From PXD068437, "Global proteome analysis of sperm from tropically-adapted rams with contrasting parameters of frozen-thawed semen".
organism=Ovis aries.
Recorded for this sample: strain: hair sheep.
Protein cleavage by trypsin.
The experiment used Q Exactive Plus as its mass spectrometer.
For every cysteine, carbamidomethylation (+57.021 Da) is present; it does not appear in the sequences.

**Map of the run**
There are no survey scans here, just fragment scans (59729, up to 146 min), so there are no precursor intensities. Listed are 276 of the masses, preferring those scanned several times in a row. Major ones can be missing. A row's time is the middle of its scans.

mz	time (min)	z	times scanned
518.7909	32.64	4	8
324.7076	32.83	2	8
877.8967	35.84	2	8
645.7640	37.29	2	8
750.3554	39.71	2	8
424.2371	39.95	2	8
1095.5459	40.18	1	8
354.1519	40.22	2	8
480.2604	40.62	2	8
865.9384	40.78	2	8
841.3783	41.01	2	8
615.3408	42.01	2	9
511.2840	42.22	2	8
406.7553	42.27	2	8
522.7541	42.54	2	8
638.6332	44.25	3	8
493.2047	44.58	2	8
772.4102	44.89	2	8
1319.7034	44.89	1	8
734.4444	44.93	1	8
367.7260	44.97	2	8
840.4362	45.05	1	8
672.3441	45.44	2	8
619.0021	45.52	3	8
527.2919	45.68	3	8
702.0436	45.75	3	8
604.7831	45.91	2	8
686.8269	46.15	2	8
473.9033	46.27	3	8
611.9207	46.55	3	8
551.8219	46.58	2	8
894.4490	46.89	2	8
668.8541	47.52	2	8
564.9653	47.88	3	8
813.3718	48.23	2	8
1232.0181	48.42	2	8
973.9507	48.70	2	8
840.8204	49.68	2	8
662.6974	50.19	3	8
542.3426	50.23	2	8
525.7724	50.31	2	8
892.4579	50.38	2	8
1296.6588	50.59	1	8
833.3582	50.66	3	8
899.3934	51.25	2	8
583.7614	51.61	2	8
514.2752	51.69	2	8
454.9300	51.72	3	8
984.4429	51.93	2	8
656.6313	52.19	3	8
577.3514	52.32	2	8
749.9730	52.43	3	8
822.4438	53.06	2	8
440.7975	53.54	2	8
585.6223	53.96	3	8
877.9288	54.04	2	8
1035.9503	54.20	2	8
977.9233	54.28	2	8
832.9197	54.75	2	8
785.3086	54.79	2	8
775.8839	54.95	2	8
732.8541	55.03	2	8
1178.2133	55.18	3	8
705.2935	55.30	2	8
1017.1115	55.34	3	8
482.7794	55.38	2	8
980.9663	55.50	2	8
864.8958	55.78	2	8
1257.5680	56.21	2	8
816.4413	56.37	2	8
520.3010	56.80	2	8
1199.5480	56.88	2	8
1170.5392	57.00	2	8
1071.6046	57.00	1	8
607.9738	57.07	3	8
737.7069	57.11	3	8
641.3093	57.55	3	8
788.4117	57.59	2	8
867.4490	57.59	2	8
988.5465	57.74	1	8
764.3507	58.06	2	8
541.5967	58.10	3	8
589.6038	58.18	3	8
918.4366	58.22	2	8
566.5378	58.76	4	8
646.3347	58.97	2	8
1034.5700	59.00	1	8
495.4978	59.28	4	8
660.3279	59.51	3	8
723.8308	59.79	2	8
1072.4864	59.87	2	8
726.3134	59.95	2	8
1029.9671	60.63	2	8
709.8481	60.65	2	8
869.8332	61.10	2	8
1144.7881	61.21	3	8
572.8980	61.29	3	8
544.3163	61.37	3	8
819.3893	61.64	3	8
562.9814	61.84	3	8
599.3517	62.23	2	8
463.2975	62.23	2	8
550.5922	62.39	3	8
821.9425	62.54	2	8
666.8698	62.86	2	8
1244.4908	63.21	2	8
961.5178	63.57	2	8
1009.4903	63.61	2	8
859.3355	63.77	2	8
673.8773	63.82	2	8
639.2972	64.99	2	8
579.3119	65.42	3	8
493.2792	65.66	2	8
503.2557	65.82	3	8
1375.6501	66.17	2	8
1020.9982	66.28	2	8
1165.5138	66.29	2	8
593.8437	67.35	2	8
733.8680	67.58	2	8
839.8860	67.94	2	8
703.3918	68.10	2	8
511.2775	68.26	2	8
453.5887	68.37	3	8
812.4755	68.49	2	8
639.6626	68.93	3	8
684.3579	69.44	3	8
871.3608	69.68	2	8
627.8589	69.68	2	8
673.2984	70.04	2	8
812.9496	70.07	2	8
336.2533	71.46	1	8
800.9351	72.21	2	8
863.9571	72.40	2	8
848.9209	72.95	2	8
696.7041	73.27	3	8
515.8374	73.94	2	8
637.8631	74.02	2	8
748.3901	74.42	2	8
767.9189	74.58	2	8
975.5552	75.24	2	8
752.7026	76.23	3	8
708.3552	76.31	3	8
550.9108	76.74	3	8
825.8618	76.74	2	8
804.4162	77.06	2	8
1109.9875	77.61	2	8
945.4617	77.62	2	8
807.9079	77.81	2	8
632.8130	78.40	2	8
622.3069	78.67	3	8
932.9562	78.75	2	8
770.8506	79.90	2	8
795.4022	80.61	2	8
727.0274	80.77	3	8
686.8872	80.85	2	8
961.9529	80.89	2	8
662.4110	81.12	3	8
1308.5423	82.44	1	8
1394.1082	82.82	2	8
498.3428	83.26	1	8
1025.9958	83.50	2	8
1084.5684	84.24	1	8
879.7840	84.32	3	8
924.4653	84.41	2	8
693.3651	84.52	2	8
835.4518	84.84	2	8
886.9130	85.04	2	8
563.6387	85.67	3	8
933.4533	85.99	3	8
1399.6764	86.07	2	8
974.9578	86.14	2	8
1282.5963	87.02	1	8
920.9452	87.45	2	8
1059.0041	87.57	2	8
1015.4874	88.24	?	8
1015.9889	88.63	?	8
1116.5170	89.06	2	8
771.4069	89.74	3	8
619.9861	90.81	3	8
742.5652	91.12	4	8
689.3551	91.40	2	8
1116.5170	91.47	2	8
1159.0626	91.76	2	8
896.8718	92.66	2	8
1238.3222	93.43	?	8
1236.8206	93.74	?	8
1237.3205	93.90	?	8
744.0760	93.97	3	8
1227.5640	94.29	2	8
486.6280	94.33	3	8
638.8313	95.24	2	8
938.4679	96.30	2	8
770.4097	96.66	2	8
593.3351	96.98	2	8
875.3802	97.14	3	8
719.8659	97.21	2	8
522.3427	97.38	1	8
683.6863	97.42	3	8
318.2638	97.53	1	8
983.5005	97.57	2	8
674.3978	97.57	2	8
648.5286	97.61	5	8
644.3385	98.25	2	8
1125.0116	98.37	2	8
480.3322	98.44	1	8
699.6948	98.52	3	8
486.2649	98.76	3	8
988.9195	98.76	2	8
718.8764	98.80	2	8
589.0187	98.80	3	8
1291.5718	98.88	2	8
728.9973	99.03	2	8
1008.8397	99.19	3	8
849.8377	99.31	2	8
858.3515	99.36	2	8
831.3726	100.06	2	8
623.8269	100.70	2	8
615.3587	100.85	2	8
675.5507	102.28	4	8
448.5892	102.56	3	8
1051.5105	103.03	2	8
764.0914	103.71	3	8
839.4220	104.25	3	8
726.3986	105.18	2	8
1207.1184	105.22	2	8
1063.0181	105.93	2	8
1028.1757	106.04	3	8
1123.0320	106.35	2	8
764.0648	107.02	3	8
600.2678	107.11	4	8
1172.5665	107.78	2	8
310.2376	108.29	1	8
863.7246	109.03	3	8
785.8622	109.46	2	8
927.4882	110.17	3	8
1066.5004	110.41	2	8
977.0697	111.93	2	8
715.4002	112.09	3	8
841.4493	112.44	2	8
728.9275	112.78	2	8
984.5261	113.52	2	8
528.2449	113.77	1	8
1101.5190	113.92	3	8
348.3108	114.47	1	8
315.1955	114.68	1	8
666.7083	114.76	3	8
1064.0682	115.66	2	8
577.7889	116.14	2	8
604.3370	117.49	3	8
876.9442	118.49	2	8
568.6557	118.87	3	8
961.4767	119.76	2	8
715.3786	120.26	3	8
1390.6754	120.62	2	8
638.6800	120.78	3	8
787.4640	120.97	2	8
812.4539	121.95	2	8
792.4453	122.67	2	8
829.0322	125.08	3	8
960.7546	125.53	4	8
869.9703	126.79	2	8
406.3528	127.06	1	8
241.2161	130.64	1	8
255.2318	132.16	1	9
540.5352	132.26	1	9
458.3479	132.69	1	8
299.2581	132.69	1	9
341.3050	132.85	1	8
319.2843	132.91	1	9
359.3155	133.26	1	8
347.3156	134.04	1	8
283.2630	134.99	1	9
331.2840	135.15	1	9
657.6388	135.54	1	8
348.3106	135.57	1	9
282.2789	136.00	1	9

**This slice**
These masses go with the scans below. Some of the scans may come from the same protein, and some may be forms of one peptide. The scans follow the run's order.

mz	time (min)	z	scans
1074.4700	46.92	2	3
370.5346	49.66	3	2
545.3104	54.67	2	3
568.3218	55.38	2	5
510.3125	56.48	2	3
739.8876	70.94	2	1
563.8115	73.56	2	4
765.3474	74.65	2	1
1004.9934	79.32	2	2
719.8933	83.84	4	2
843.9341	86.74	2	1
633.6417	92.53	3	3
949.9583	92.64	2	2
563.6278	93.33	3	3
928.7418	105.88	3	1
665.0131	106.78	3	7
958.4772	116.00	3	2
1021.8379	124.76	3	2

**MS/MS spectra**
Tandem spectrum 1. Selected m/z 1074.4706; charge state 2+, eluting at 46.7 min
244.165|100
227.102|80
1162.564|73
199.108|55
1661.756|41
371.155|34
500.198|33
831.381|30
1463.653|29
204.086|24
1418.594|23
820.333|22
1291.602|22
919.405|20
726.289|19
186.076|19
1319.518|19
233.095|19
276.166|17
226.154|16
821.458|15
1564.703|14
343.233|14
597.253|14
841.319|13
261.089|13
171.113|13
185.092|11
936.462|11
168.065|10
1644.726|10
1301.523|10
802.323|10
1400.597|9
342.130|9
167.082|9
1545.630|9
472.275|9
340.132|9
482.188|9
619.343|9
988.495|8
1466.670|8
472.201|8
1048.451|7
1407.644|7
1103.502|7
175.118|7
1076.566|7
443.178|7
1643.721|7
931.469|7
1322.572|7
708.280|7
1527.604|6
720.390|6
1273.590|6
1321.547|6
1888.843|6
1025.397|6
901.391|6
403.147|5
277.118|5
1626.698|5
Labelled peaks:
244.165	y2
343.233	y3
472.275	y4
619.343	y5
720.390	y6
936.462	y8
1162.564	y10
1291.602	y11
1463.653	y13
1564.703	y14
1661.756	y15
831.381	y15++
261.089	b2
226.154	y2-H2O
1273.590	y11-H2O
1643.721	y15-H2O
1644.726	y15-NH3
340.132	b3-H2O
233.095	a2
342.130	internal DEP
371.155	internal PTGD
403.147	internal TGDE
443.178	internal PEDT
500.198	internal PTGDE
597.253	internal PEPTGD
Top hit: EMPEPTGDEPEDTTFEVPK [0.99]
Protein: Dynein axonemal heavy chain 8 (DNAH8, A0AC11BHY2)

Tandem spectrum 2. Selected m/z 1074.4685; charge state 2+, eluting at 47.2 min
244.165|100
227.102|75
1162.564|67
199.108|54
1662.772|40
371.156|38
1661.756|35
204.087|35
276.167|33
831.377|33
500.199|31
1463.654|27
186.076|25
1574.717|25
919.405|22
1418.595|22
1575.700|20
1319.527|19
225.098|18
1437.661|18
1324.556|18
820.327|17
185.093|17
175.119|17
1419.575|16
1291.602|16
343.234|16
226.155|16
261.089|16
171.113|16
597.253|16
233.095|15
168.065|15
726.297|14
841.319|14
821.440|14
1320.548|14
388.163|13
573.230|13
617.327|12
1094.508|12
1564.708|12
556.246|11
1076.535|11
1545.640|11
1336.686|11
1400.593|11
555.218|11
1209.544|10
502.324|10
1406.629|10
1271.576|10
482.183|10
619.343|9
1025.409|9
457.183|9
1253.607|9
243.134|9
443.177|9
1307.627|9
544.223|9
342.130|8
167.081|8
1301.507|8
The same precursor as scan 1 and at about the same time. Shared peaks include that scan's y3, y5, y10, y11, y13, y14, y15 and y15++.
Labelled peaks:
244.165	y2
343.234	y3
619.343	y5
821.440	y7
1162.564	y10
1291.602	y11
1406.629	y12
1463.654	y13
1564.708	y14
1661.756	y15
831.377	y15++
261.089	b2
226.155	y2-H2O
233.095	a2
342.130	internal DEP
371.156	internal PTGD
443.177	internal PEDT
500.199	internal PTGDE
544.223	internal PEDTT
597.253	internal PEPTGD
1662.772	y15 iso1
Top hit: EMPEPTGDEPEDTTFEVPK [0.99]
Protein: Dynein axonemal heavy chain 8 (DNAH8, A0AC11BHY2)

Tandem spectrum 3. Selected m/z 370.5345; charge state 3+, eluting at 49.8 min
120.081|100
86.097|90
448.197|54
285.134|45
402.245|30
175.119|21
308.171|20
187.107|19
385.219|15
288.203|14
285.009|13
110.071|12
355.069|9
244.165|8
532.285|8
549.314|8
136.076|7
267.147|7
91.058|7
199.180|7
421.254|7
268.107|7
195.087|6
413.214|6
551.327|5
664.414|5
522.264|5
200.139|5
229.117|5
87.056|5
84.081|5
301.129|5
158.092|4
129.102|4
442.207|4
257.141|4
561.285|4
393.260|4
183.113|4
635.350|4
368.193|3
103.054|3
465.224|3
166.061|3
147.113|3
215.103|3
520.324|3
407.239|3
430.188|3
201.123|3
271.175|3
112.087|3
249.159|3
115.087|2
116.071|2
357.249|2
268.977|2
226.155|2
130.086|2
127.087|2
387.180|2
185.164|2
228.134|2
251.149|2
Labelled peaks:
175.119	y1
288.203	y2
402.245	y3
549.314	y4
285.134	b2
448.197	b3
561.285	b4
158.092	y1-NH3
271.175	y2-NH3
385.219	y3-NH3
532.285	y4-NH3
430.188	b3-H2O
257.141	a2
200.139	internal NL-CO
228.134	internal NL
301.129	internal HY
86.097	imm. L/I
87.056	imm. N
110.071	imm. H
112.087	imm. R-NH3
120.081	imm. F
136.076	imm. Y
Top hit: FHYIFNLR [0.95]
Protein: Dynein axonemal heavy chain 8 (DNAH8, A0AC11BHY2)

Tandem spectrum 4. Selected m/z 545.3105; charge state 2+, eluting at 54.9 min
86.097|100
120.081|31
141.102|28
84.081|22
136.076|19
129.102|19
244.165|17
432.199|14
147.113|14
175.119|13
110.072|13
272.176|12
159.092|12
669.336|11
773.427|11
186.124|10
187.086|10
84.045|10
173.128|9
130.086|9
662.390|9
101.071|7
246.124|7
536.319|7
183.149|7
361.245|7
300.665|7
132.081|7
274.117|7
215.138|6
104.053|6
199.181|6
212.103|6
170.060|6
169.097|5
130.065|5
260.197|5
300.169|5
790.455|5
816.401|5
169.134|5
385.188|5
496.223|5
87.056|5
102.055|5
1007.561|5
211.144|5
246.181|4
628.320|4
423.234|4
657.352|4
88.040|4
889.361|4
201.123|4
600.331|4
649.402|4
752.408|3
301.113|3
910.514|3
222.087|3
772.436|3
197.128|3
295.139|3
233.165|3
Labelled peaks:
147.113	y1
260.197	y2
361.245	y3
662.390	y6
790.455	y7
300.169	b2
129.102	y1-H2O
130.086	y1-NH3
772.436	y7-H2O
773.427	y7-NH3
272.176	a2
84.045	imm. Q-NH3
84.081	imm. K-NH3
86.097	imm. L/I
101.071	imm. Q
104.053	imm. M
159.092	imm. W
Top hit: IWQGMLTIK [0.98]
Protein: Dynein axonemal heavy chain 8 (DNAH8, A0AC11BHY2)

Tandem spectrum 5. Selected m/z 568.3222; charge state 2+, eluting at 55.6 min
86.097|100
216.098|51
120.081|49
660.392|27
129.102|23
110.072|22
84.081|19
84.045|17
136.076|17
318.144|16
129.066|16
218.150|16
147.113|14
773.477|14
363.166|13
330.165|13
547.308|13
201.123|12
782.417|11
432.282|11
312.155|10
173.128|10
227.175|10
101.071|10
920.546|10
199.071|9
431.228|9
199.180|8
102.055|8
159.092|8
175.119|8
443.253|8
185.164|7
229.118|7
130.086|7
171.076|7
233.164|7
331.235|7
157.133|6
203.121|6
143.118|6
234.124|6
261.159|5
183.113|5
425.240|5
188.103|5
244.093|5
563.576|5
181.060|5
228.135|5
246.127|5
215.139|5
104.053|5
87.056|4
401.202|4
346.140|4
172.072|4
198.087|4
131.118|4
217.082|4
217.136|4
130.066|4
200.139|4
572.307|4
Labelled peaks:
147.113	y1
218.150	y2
331.235	y3
432.282	y4
547.308	y5
660.392	y6
773.477	y7
920.546	y8
216.098	b2
363.166	b3
129.102	y1-H2O
130.086	y1-NH3
200.139	y2-H2O
201.123	y2-NH3
198.087	b2-H2O
199.071	b2-NH3
346.140	b3-NH3
572.307	b5-NH3
188.103	a2
199.180	internal LI-CO
215.139	internal TI
217.082	internal DT
227.175	internal LI
229.118	internal ID
233.164	internal FL-CO
261.159	internal FL
312.155	internal IDT-H2O
330.165	internal IDT
401.202	internal DTIA
443.253	internal LIDT
84.081	imm. K-NH3
86.097	imm. L/I
87.056	imm. N
120.081	imm. F
Top hit: TNFLIDTIAK [0.99]
Protein: Dynein axonemal heavy chain 8 (DNAH8, A0AC11BHY2)

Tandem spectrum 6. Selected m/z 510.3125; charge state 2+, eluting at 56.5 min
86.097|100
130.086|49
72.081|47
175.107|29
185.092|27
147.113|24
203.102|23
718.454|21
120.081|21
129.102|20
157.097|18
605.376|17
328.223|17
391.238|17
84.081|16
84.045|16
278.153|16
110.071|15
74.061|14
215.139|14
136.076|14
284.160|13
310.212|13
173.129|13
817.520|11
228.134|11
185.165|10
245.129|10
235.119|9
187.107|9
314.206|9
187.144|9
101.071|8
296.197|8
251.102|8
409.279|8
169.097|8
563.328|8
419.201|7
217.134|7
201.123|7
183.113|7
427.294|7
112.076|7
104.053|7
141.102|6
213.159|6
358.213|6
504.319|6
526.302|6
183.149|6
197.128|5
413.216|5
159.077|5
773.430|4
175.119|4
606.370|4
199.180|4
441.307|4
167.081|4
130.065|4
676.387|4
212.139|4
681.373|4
Labelled peaks:
147.113	y1
278.153	y2
391.238	y3
504.319	y4
718.454	y6
817.520	y7
203.102	b2
129.102	y1-H2O
130.086	y1-NH3
185.092	b2-H2O
284.160	b3-H2O
74.061	a1
175.107	a2
173.129	internal TV-CO
183.113	internal TV-H2O
185.165	internal VI-CO
187.144	internal IT-CO
197.128	internal IT-H2O
201.123	internal TV
213.159	internal VI
215.139	internal IT
296.197	internal TVI-H2O
310.212	internal ITI-H2O
314.206	internal TVI
328.223	internal ITI
358.213	internal ILM
427.294	internal VITI
441.307	internal ITIL
72.081	imm. V
84.081	imm. K-NH3
86.097	imm. L/I
104.053	imm. M
Top hit: TTVITILMK [0.99]
Protein: Dynein axonemal heavy chain 8 (DNAH8, A0AC11BHY2)

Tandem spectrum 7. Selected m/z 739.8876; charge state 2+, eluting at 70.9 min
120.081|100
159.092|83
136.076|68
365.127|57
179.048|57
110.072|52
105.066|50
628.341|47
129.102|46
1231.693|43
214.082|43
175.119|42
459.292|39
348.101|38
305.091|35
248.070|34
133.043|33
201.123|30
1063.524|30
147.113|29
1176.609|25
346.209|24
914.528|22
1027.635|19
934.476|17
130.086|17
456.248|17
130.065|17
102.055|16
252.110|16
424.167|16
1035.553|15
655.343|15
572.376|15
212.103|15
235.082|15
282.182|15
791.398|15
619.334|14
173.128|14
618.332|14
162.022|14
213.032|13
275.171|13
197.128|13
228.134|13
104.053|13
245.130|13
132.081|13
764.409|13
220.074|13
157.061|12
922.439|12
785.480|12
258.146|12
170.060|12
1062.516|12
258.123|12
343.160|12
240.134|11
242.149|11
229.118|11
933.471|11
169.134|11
Labelled peaks:
147.113	y1
275.171	y2
346.209	y3
459.292	y4
572.376	y5
785.480	y7
914.528	y8
1231.693	y11
248.070	b2
305.091	b3
129.102	y1-H2O
130.086	y1-NH3
258.146	y2-NH3
220.074	a2
343.160	internal ENV
365.127	internal CGF
456.248	internal LENV
102.055	imm. E
120.081	imm. F
133.043	imm. C(cam)
Top hit: SCGFLENVILAQK [0.99]
Protein: Dynein axonemal heavy chain 8 (DNAH8, A0AC11BHY2)

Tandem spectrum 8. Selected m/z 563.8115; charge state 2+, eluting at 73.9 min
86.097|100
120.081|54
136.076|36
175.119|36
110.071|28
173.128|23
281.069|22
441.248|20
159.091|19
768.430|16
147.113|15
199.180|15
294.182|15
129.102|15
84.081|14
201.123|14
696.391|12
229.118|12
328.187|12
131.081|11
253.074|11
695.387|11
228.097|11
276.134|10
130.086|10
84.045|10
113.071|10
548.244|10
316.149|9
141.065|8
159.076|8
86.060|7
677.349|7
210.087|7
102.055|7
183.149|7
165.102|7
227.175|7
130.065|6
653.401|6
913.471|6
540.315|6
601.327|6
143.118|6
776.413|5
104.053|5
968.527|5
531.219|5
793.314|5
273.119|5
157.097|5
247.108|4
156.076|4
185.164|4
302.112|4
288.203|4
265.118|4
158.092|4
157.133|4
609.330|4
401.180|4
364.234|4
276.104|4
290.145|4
Labelled peaks:
147.113	y1
294.182	y2
441.248	y3
540.315	y4
653.401	y5
768.430	y6
159.076	b2
129.102	y1-H2O
130.086	y1-NH3
141.065	b2-H2O
228.097	b3-H2O
131.081	a2
316.149	internal SLD
328.187	internal DLV
84.081	imm. K-NH3
86.097	imm. L/I
120.081	imm. F
Top hit: GTSLDLVFFK [0.99]
Protein: Dynein axonemal heavy chain 8 (DNAH8, A0AC11BHY2)

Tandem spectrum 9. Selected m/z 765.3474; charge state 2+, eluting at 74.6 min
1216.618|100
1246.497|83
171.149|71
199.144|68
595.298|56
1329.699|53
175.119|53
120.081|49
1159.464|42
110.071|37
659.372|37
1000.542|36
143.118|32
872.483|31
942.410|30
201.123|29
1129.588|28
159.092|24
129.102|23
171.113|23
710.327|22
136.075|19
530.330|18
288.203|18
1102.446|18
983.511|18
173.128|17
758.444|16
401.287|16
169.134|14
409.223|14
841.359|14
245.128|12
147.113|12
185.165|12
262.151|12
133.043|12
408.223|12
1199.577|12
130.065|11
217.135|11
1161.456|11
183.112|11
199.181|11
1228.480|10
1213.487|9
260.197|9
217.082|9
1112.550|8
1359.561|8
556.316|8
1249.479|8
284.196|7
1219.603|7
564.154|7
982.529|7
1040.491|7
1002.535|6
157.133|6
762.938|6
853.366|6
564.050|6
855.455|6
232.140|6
Labelled peaks:
175.119	y1
262.151	y2
409.223	y3
595.298	y4
710.327	y5
841.359	y6
942.410	y7
1102.446	y8
1159.464	y9
1246.497	y10
171.113	b2
284.196	b3
245.128	y2-NH3
1228.480	y10-H2O
143.118	a2
120.081	imm. F
133.043	imm. C(cam)
159.092	imm. W
Top hit: GLISGCTMDWFSR [0.99]
Protein: Dynein axonemal heavy chain 8 (DNAH8, A0AC11BHY2)

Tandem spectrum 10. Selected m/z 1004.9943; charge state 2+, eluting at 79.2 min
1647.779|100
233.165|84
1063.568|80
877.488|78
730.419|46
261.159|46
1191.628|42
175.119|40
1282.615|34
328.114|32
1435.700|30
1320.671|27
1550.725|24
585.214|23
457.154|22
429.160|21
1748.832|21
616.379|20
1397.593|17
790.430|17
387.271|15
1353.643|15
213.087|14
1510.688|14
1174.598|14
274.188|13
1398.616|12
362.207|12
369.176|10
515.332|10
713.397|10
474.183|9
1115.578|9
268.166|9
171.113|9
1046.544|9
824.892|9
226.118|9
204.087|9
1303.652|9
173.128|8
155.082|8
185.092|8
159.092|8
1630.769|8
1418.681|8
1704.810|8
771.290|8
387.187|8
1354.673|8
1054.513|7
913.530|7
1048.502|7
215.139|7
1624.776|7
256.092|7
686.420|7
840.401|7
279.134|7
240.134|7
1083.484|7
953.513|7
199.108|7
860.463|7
Labelled peaks:
175.119	y1
274.188	y2
387.271	y3
515.332	y4
616.379	y5
730.419	y6
877.488	y7
1063.568	y8
1191.628	y9
1320.671	y10
1435.700	y11
1550.725	y12
1647.779	y13
1748.832	y14
261.159	b2
362.207	b3
713.397	y6-NH3
860.463	y7-NH3
1046.544	y8-NH3
1174.598	y9-NH3
1303.652	y10-NH3
1418.681	y11-NH3
233.165	a2
171.113	internal TP-CO
185.092	internal PD-CO
199.108	internal TP
213.087	internal PD
215.139	internal IT
328.114	internal PDD
429.160	internal TPDD
457.154	internal PDDE
585.214	internal PDDEQ
771.290	internal PDDEQW
159.092	imm. W
Top hit: FITPDDEQWFNTQLVR [0.99]
Protein: Dynein axonemal heavy chain 8 (DNAH8, A0AC11BHY2)

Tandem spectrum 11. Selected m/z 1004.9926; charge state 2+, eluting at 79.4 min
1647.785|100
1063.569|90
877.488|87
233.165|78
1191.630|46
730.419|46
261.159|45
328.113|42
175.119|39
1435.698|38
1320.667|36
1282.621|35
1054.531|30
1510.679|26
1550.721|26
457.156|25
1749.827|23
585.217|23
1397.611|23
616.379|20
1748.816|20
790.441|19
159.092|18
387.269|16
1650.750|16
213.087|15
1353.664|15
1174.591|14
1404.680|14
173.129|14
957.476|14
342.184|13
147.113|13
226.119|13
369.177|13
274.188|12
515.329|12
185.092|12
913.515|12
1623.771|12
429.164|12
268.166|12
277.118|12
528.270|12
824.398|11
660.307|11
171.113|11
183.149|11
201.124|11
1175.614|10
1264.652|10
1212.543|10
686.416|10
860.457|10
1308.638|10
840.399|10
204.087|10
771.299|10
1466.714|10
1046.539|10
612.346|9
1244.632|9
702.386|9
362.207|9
The same precursor as scan 10 and at about the same time. Recurring here: that scan's y7, y8, y9, y10, y11, y12, y13 and y14.
Labelled peaks:
175.119	y1
274.188	y2
387.269	y3
515.329	y4
616.379	y5
730.419	y6
877.488	y7
1063.569	y8
1191.630	y9
1320.667	y10
1435.698	y11
1550.721	y12
1647.785	y13
824.398	y13++
1748.816	y14
261.159	b2
362.207	b3
860.457	y7-NH3
1046.539	y8-NH3
1174.591	y9-NH3
233.165	a2
185.092	internal PD-CO
213.087	internal PD
328.113	internal PDD
429.164	internal TPDD
457.156	internal PDDE
585.217	internal PDDEQ
771.299	internal PDDEQW
159.092	imm. W
1749.827	y14 iso1
Top hit: FITPDDEQWFNTQLVR [0.99]
Protein: Dynein axonemal heavy chain 8 (DNAH8, A0AC11BHY2)

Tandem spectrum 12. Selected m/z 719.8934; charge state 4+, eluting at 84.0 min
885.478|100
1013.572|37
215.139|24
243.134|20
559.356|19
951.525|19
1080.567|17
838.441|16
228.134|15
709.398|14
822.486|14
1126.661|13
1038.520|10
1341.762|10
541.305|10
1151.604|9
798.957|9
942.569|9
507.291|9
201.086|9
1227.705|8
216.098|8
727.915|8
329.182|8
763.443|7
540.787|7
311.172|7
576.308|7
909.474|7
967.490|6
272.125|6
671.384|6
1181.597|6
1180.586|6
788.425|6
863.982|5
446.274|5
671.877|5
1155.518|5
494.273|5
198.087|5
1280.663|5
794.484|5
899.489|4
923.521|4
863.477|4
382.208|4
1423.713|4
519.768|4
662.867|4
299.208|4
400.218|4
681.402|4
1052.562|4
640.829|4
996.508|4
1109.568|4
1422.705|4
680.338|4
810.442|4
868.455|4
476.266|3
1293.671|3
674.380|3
Labelled peaks:
446.274	y4
559.356	y5
674.380	y6
788.425	y7
885.478	y8
1013.572	y9
507.291	y9++
1126.661	y10
1227.705	y11
671.384	y12++
727.915	y13++
763.443	y14++
798.957	y15++
863.477	y16++
243.134	b2
541.305	b5
709.398	b7
822.486	b8
951.525	b9
476.266	b9++
1080.567	b10
540.787	b10++
1151.604	b11
576.308	b11++
640.829	b12++
868.455	b25+++
329.182	y6-NH3++
662.867	y12-NH3++
311.172	b6-NH3++
1293.671	b25-NH3++
215.139	a2
681.402	a7
794.484	a8
198.087	internal NT-H2O
201.086	internal EA
216.098	internal NT
228.134	internal LN
272.125	internal EAA
400.218	internal ALNT
863.982	y16++ iso1
Top hit: LEAARPALEEAEAALNTIKPNDIATVR [0.99]
Protein: Dynein axonemal heavy chain 8 (DNAH8, A0AC11BHY2)

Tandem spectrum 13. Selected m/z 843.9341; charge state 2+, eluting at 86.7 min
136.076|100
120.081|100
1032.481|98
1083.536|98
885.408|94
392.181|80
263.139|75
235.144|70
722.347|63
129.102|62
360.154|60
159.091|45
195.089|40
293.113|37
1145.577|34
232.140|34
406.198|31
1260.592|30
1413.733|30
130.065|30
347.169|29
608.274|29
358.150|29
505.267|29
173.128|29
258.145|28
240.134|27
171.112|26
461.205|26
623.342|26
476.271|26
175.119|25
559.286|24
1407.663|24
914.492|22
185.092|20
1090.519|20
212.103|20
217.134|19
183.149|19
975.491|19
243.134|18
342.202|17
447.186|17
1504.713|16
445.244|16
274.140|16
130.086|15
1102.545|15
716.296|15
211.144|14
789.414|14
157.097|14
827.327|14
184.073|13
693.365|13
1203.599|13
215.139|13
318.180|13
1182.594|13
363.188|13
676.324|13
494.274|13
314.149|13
Labelled peaks:
363.188	y3
476.271	y4
623.342	y5
1083.536	y9
1182.594	y10
263.139	b2
392.181	b3
505.267	b4
129.102	y1-H2O
130.086	y1-NH3
258.145	y2-H2O
235.144	a2
342.202	internal ELV
406.198	internal YEL
461.205	internal PSFE
608.274	internal PSFEF
120.081	imm. F
136.076	imm. Y
Top hit: VYELVPSFEFLSEK [0.99]
Protein: Dynein axonemal heavy chain 8 (DNAH8, A0AC11BHY2)

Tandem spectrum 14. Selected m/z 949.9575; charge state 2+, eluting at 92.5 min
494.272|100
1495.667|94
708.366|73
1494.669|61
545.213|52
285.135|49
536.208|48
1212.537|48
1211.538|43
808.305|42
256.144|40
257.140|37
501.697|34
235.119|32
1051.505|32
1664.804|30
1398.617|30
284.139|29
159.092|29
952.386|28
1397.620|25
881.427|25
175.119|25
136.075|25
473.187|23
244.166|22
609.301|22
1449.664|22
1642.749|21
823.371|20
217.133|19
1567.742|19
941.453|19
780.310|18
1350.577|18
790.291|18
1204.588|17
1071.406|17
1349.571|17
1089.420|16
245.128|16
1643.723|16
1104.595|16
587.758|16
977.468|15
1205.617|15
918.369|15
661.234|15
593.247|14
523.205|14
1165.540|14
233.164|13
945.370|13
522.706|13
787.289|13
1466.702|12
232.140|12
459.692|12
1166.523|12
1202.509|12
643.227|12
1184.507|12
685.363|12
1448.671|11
Labelled peaks:
175.119	y1
685.363	y5
977.468	y7
1204.588	y9
1466.702	y11
1567.742	y12
1664.804	y13
881.427	y14++
235.119	b2
245.128	y2-NH3
1448.671	y11-H2O
1449.664	y11-NH3
941.453	precursor-NH3++
136.075	imm. Y
Top hit: HPPTFDNLYEYFISR [0.99]
Protein: Dynein axonemal heavy chain 8 (DNAH8, A0AC11BHY2)

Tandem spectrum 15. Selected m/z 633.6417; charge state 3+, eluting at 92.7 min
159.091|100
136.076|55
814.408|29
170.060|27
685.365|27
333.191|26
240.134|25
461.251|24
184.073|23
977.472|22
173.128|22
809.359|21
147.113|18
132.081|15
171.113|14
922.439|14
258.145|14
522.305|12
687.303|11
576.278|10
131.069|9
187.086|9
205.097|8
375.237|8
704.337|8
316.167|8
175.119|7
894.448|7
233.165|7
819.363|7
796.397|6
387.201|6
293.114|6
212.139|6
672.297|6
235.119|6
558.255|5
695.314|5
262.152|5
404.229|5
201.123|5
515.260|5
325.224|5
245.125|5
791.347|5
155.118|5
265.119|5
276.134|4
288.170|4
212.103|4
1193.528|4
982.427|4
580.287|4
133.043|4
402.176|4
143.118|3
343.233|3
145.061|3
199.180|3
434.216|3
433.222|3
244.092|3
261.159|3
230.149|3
Same neutral mass as scan 14, in a different charge state and at about the same time. The peaks in common include scan 14's b2, y1, y5 and y7.
Labelled peaks:
175.119	y1
262.152	y2
375.237	y3
522.305	y4
685.365	y5
814.408	y6
977.472	y7
235.119	b2
433.222	b4
580.287	b5
695.314	b6
809.359	b7
922.439	b8
245.125	y2-NH3
796.397	y6-H2O
791.347	b7-H2O
894.448	a8
558.255	internal PPTFD
672.297	internal PPTFDN
136.076	imm. Y
Top hit: HPPTFDNLYEYFISR [0.99]
Protein: Dynein axonemal heavy chain 8 (DNAH8, A0AC11BHY2)

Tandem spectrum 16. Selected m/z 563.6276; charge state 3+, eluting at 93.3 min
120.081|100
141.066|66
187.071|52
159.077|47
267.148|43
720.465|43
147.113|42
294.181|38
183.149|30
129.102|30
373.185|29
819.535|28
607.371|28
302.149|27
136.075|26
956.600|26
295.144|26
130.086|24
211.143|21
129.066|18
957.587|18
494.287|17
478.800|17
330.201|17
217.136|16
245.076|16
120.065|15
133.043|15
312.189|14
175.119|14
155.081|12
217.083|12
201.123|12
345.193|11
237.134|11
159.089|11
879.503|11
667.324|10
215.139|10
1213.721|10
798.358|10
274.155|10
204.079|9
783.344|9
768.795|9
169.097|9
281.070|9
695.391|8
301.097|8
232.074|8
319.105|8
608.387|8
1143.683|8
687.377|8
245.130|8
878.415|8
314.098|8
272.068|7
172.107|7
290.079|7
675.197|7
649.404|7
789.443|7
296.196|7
Labelled peaks:
147.113	y1
294.181	y2
720.465	y6
819.535	y7
956.600	y8
478.800	y8++
1213.721	y11
687.377	y12++
187.071	b2
129.102	y1-H2O
130.086	y1-NH3
159.077	a2
301.097	internal CAS-H2O
319.105	internal CAS
120.081	imm. F
133.043	imm. C(cam)
Top hit: ADECASVHVLLSLFK [0.99]
Protein: Dynein axonemal heavy chain 8 (DNAH8, A0AC11BHY2)

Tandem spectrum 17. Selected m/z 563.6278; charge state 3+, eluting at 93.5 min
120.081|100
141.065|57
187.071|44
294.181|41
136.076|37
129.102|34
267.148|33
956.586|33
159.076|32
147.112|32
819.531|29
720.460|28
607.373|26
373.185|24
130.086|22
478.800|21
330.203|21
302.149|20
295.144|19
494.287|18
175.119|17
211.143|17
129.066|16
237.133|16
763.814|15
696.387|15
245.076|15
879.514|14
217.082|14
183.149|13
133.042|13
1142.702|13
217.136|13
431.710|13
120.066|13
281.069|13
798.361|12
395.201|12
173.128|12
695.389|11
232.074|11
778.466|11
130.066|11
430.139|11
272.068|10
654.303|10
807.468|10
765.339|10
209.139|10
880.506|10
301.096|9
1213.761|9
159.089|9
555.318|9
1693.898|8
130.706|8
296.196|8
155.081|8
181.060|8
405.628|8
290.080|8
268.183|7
The same precursor as scan 16 and at about the same time. The peaks in common include scan 16's b2, y1, y2, y6, y7, y8 and y8++.
Labelled peaks:
147.112	y1
294.181	y2
607.373	y5
720.460	y6
819.531	y7
956.586	y8
478.800	y8++
1142.702	y10
187.071	b2
129.102	y1-H2O
130.086	y1-NH3
159.076	a2
395.201	internal ASVH
120.081	imm. F
133.042	imm. C(cam)
Top hit: ADECASVHVLLSLFK [0.99]
Protein: Dynein axonemal heavy chain 8 (DNAH8, A0AC11BHY2)

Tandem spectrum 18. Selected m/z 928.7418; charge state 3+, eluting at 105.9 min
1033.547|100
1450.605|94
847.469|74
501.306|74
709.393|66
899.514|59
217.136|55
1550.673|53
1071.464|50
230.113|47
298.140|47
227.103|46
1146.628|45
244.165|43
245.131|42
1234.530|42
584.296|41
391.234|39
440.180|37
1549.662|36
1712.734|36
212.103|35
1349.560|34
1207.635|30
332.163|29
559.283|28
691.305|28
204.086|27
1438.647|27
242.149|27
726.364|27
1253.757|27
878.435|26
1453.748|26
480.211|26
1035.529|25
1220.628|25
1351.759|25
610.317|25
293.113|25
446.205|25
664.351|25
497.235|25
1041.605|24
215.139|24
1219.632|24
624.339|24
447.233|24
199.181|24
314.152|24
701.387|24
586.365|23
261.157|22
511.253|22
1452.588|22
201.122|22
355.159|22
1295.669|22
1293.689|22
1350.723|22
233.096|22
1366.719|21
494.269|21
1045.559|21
Labelled peaks:
261.157	y2
447.233	y3
584.296	y4
1349.560	y10
1450.605	y11
1071.464	b9
1234.530	b10
1549.662	b13
1712.734	b14
244.165	a3
1550.673	b13 iso1
Top hit: GLTQTMYEFYVTDYGDWEHWNK with an M+1 precursor [0.90]
Protein: Dynein axonemal heavy chain 8 (DNAH8, A0AC11BHY2)

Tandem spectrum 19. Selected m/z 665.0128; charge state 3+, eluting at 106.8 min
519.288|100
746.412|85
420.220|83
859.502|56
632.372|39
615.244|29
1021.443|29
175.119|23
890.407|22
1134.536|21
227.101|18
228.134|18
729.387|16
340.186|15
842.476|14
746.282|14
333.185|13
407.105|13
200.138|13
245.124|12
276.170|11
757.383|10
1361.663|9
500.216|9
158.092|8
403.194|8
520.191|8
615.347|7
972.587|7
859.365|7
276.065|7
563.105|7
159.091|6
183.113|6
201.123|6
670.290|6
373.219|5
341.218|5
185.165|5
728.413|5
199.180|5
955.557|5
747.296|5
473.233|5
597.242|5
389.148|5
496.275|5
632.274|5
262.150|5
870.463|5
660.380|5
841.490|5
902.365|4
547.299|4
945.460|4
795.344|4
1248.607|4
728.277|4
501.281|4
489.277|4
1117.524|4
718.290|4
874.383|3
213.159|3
Labelled peaks:
175.119	y1
262.150	y2
333.185	y3
420.220	y4
519.288	y5
632.372	y6
746.412	y7
859.502	y8
972.587	y9
276.170	b2
373.219	b3
615.347	b5
890.407	b7
1021.443	b8
1134.536	b9
1361.663	b11
158.092	y1-NH3
245.124	y2-NH3
403.194	y4-NH3
501.281	y5-H2O
728.413	y7-H2O
729.387	y7-NH3
841.490	y8-H2O
842.476	y8-NH3
955.557	y9-NH3
757.383	b6-H2O
1117.524	b9-NH3
185.165	internal LV-CO
200.138	internal LN-CO
213.159	internal LV
227.101	internal PE
228.134	internal LN
276.065	internal CD
340.186	internal PEI
341.218	internal ILN
389.148	internal ICD
407.105	internal CDM
500.216	internal PEIC
520.191	internal ICDM
615.244	internal PEICD
746.282	internal PEICDM
Top hit: FKPEICDMILNLVSASR [0.99]
Protein: Dynein axonemal heavy chain 8 (DNAH8, A0AC11BHY2)

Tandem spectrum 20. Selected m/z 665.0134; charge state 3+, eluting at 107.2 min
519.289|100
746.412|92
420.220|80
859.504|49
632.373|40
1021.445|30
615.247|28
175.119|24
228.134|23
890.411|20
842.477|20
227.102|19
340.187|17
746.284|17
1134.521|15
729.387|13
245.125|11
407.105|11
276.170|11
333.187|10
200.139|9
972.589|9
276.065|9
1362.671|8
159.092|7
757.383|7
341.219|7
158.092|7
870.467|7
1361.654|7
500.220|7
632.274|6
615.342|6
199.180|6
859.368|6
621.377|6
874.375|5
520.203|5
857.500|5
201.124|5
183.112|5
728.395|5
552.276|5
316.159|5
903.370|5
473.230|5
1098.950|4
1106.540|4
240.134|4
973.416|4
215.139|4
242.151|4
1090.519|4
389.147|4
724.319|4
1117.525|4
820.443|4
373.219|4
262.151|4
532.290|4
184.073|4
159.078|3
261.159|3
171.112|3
Same precursor as scan 19 and at about the same time. Recurring here: that scan's y2, y3, y4, y5, y6, y7, y8 and y9.
Labelled peaks:
175.119	y1
262.151	y2
333.187	y3
420.220	y4
519.289	y5
632.373	y6
746.412	y7
859.504	y8
972.589	y9
276.170	b2
373.219	b3
615.342	b5
890.411	b7
1021.445	b8
1134.521	b9
1361.654	b11
158.092	y1-NH3
245.125	y2-NH3
316.159	y3-NH3
728.395	y7-H2O
729.387	y7-NH3
842.477	y8-NH3
757.383	b6-H2O
1117.525	b9-NH3
1106.540	a9
159.078	internal SA
200.139	internal LN-CO
227.102	internal PE
228.134	internal LN
276.065	internal CD
340.187	internal PEI
341.219	internal ILN
389.147	internal ICD
407.105	internal CDM
615.247	internal PEICD
746.284	internal PEICDM
Top hit: FKPEICDMILNLVSASR [0.99]
Protein: Dynein axonemal heavy chain 8 (DNAH8, A0AC11BHY2)

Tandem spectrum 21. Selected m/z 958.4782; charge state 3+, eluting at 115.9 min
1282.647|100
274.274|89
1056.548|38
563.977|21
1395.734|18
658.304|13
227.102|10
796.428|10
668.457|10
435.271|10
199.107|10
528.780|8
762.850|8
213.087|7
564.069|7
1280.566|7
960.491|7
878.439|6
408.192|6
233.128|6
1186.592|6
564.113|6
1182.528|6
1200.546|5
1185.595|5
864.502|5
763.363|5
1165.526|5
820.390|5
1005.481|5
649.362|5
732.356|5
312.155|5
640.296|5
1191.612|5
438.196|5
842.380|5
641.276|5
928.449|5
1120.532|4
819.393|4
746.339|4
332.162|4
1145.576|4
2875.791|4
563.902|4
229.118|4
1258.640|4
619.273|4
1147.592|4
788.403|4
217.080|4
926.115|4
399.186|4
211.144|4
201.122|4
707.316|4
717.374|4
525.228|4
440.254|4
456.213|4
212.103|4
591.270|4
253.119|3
Labelled peaks:
435.271	y3
649.362	y5
796.428	y6
1056.548	y8
528.780	y8++
1185.595	y9
1282.647	y10
1395.734	y11
658.304	b6
842.380	b8
1200.546	b12
640.296	b6-H2O
641.276	b6-NH3
1182.528	b12-H2O
312.155	internal PDV
399.186	internal VSPD
408.192	internal PYF
456.213	internal PDVGS
619.273	internal PDVGSY
1186.592	y9 iso1
Top hit: SVEENVSPDVGSYILPEPYFVDFLR with an M+2 precursor [0.90]
Protein: Dynein axonemal heavy chain 8 (DNAH8, A0AC11BHY2)

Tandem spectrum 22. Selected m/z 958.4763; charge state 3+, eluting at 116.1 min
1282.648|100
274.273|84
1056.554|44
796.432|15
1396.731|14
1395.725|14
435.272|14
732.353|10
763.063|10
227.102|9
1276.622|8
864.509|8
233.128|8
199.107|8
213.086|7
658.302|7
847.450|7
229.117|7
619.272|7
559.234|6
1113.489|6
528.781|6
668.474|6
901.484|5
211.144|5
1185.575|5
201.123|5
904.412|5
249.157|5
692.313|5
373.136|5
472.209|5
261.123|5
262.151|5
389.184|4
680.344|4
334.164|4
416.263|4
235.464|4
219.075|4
Labelled peaks:
435.272	y3
796.432	y6
1056.554	y8
528.781	y8++
1185.575	y9
1282.648	y10
1395.725	y11
559.234	b5
658.302	b6
1113.489	b11
199.107	internal PE-CO
201.123	internal VE-CO
211.144	internal LP
213.086	internal PD
227.102	internal PE
229.117	internal VE
233.128	internal PY-CO
261.123	internal PY
373.136	internal EEN
619.272	internal PDVGSY
1396.731	y11 iso1
Top hit: SVEENVSPDVGSYILPEPYFVDFLR with an M+2 precursor [0.90]
Protein: Dynein axonemal heavy chain 8 (DNAH8, A0AC11BHY2)

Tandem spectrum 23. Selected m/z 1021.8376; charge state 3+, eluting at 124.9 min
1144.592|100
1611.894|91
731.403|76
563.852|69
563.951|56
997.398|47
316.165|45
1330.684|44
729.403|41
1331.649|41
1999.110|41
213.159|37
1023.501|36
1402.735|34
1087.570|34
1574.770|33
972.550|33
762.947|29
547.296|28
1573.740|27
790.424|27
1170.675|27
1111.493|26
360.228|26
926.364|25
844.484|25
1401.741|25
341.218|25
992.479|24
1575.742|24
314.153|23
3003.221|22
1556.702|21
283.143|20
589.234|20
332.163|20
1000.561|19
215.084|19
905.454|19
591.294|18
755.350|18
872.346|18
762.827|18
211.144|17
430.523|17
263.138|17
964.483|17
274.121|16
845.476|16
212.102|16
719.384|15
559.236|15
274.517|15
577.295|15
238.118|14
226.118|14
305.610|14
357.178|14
Labelled peaks:
731.403	y6
844.484	y7
972.550	y8
1087.570	y9
1144.592	y10
1330.684	y11
1573.740	y13
332.163	b3
215.084	b2-H2O
314.153	b3-H2O
357.178	internal INE
360.228	internal VFI
Top hit: MTVFIDDINMPVINEWGDQITNEIVR with an M+1 precursor [0.90]
Protein: Dynein axonemal heavy chain 8 (DNAH8, A0AC11BHY2)

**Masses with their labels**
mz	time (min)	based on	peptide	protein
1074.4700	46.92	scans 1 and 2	EMPEPTGDEPEDTTFEVPK	DNAH8
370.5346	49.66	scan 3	FHYIFNLR	DNAH8
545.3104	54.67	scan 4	IWQGMLTIK	DNAH8
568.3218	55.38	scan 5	TNFLIDTIAK	DNAH8
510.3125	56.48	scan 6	TTVITILMK	DNAH8
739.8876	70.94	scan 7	SCGFLENVILAQK	DNAH8
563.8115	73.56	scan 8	GTSLDLVFFK	DNAH8
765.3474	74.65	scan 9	GLISGCTMDWFSR	DNAH8
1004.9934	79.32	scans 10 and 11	FITPDDEQWFNTQLVR	DNAH8
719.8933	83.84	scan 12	LEAARPALEEAEAALNTIKPNDIATVR	DNAH8
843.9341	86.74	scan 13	VYELVPSFEFLSEK	DNAH8
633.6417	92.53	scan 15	HPPTFDNLYEYFISR	DNAH8
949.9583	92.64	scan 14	HPPTFDNLYEYFISR	DNAH8
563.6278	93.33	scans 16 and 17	ADECASVHVLLSLFK	DNAH8
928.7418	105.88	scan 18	GLTQTMYEFYVTDYGDWEHWNK with an M+1 precursor	DNAH8
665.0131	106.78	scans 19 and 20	FKPEICDMILNLVSASR	DNAH8
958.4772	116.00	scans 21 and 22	SVEENVSPDVGSYILPEPYFVDFLR with an M+2 precursor	DNAH8
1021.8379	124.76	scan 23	MTVFIDDINMPVINEWGDQITNEIVR with an M+1 precursor	DNAH8

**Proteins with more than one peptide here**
- Scans 1, 2, 3, 4, 5, 6, 7, 8, 9, 10, 11, 12, 13, 14, 15, 16, 17, 18, 19, 20, 21, 22 and 23: 17 peptides of Dynein axonemal heavy chain 8 (DNAH8, A0AC11BHY2). These scans cover residues 2227-2239, 2375-2383, 2629-2650, 2678-2687, 2758-2783, 2861-2877, 2894-2901, 2906-2929, 2940-3013, 3027-3036, 3167-3181, 3208-3220 and 3388-3414 of its 4730 residues.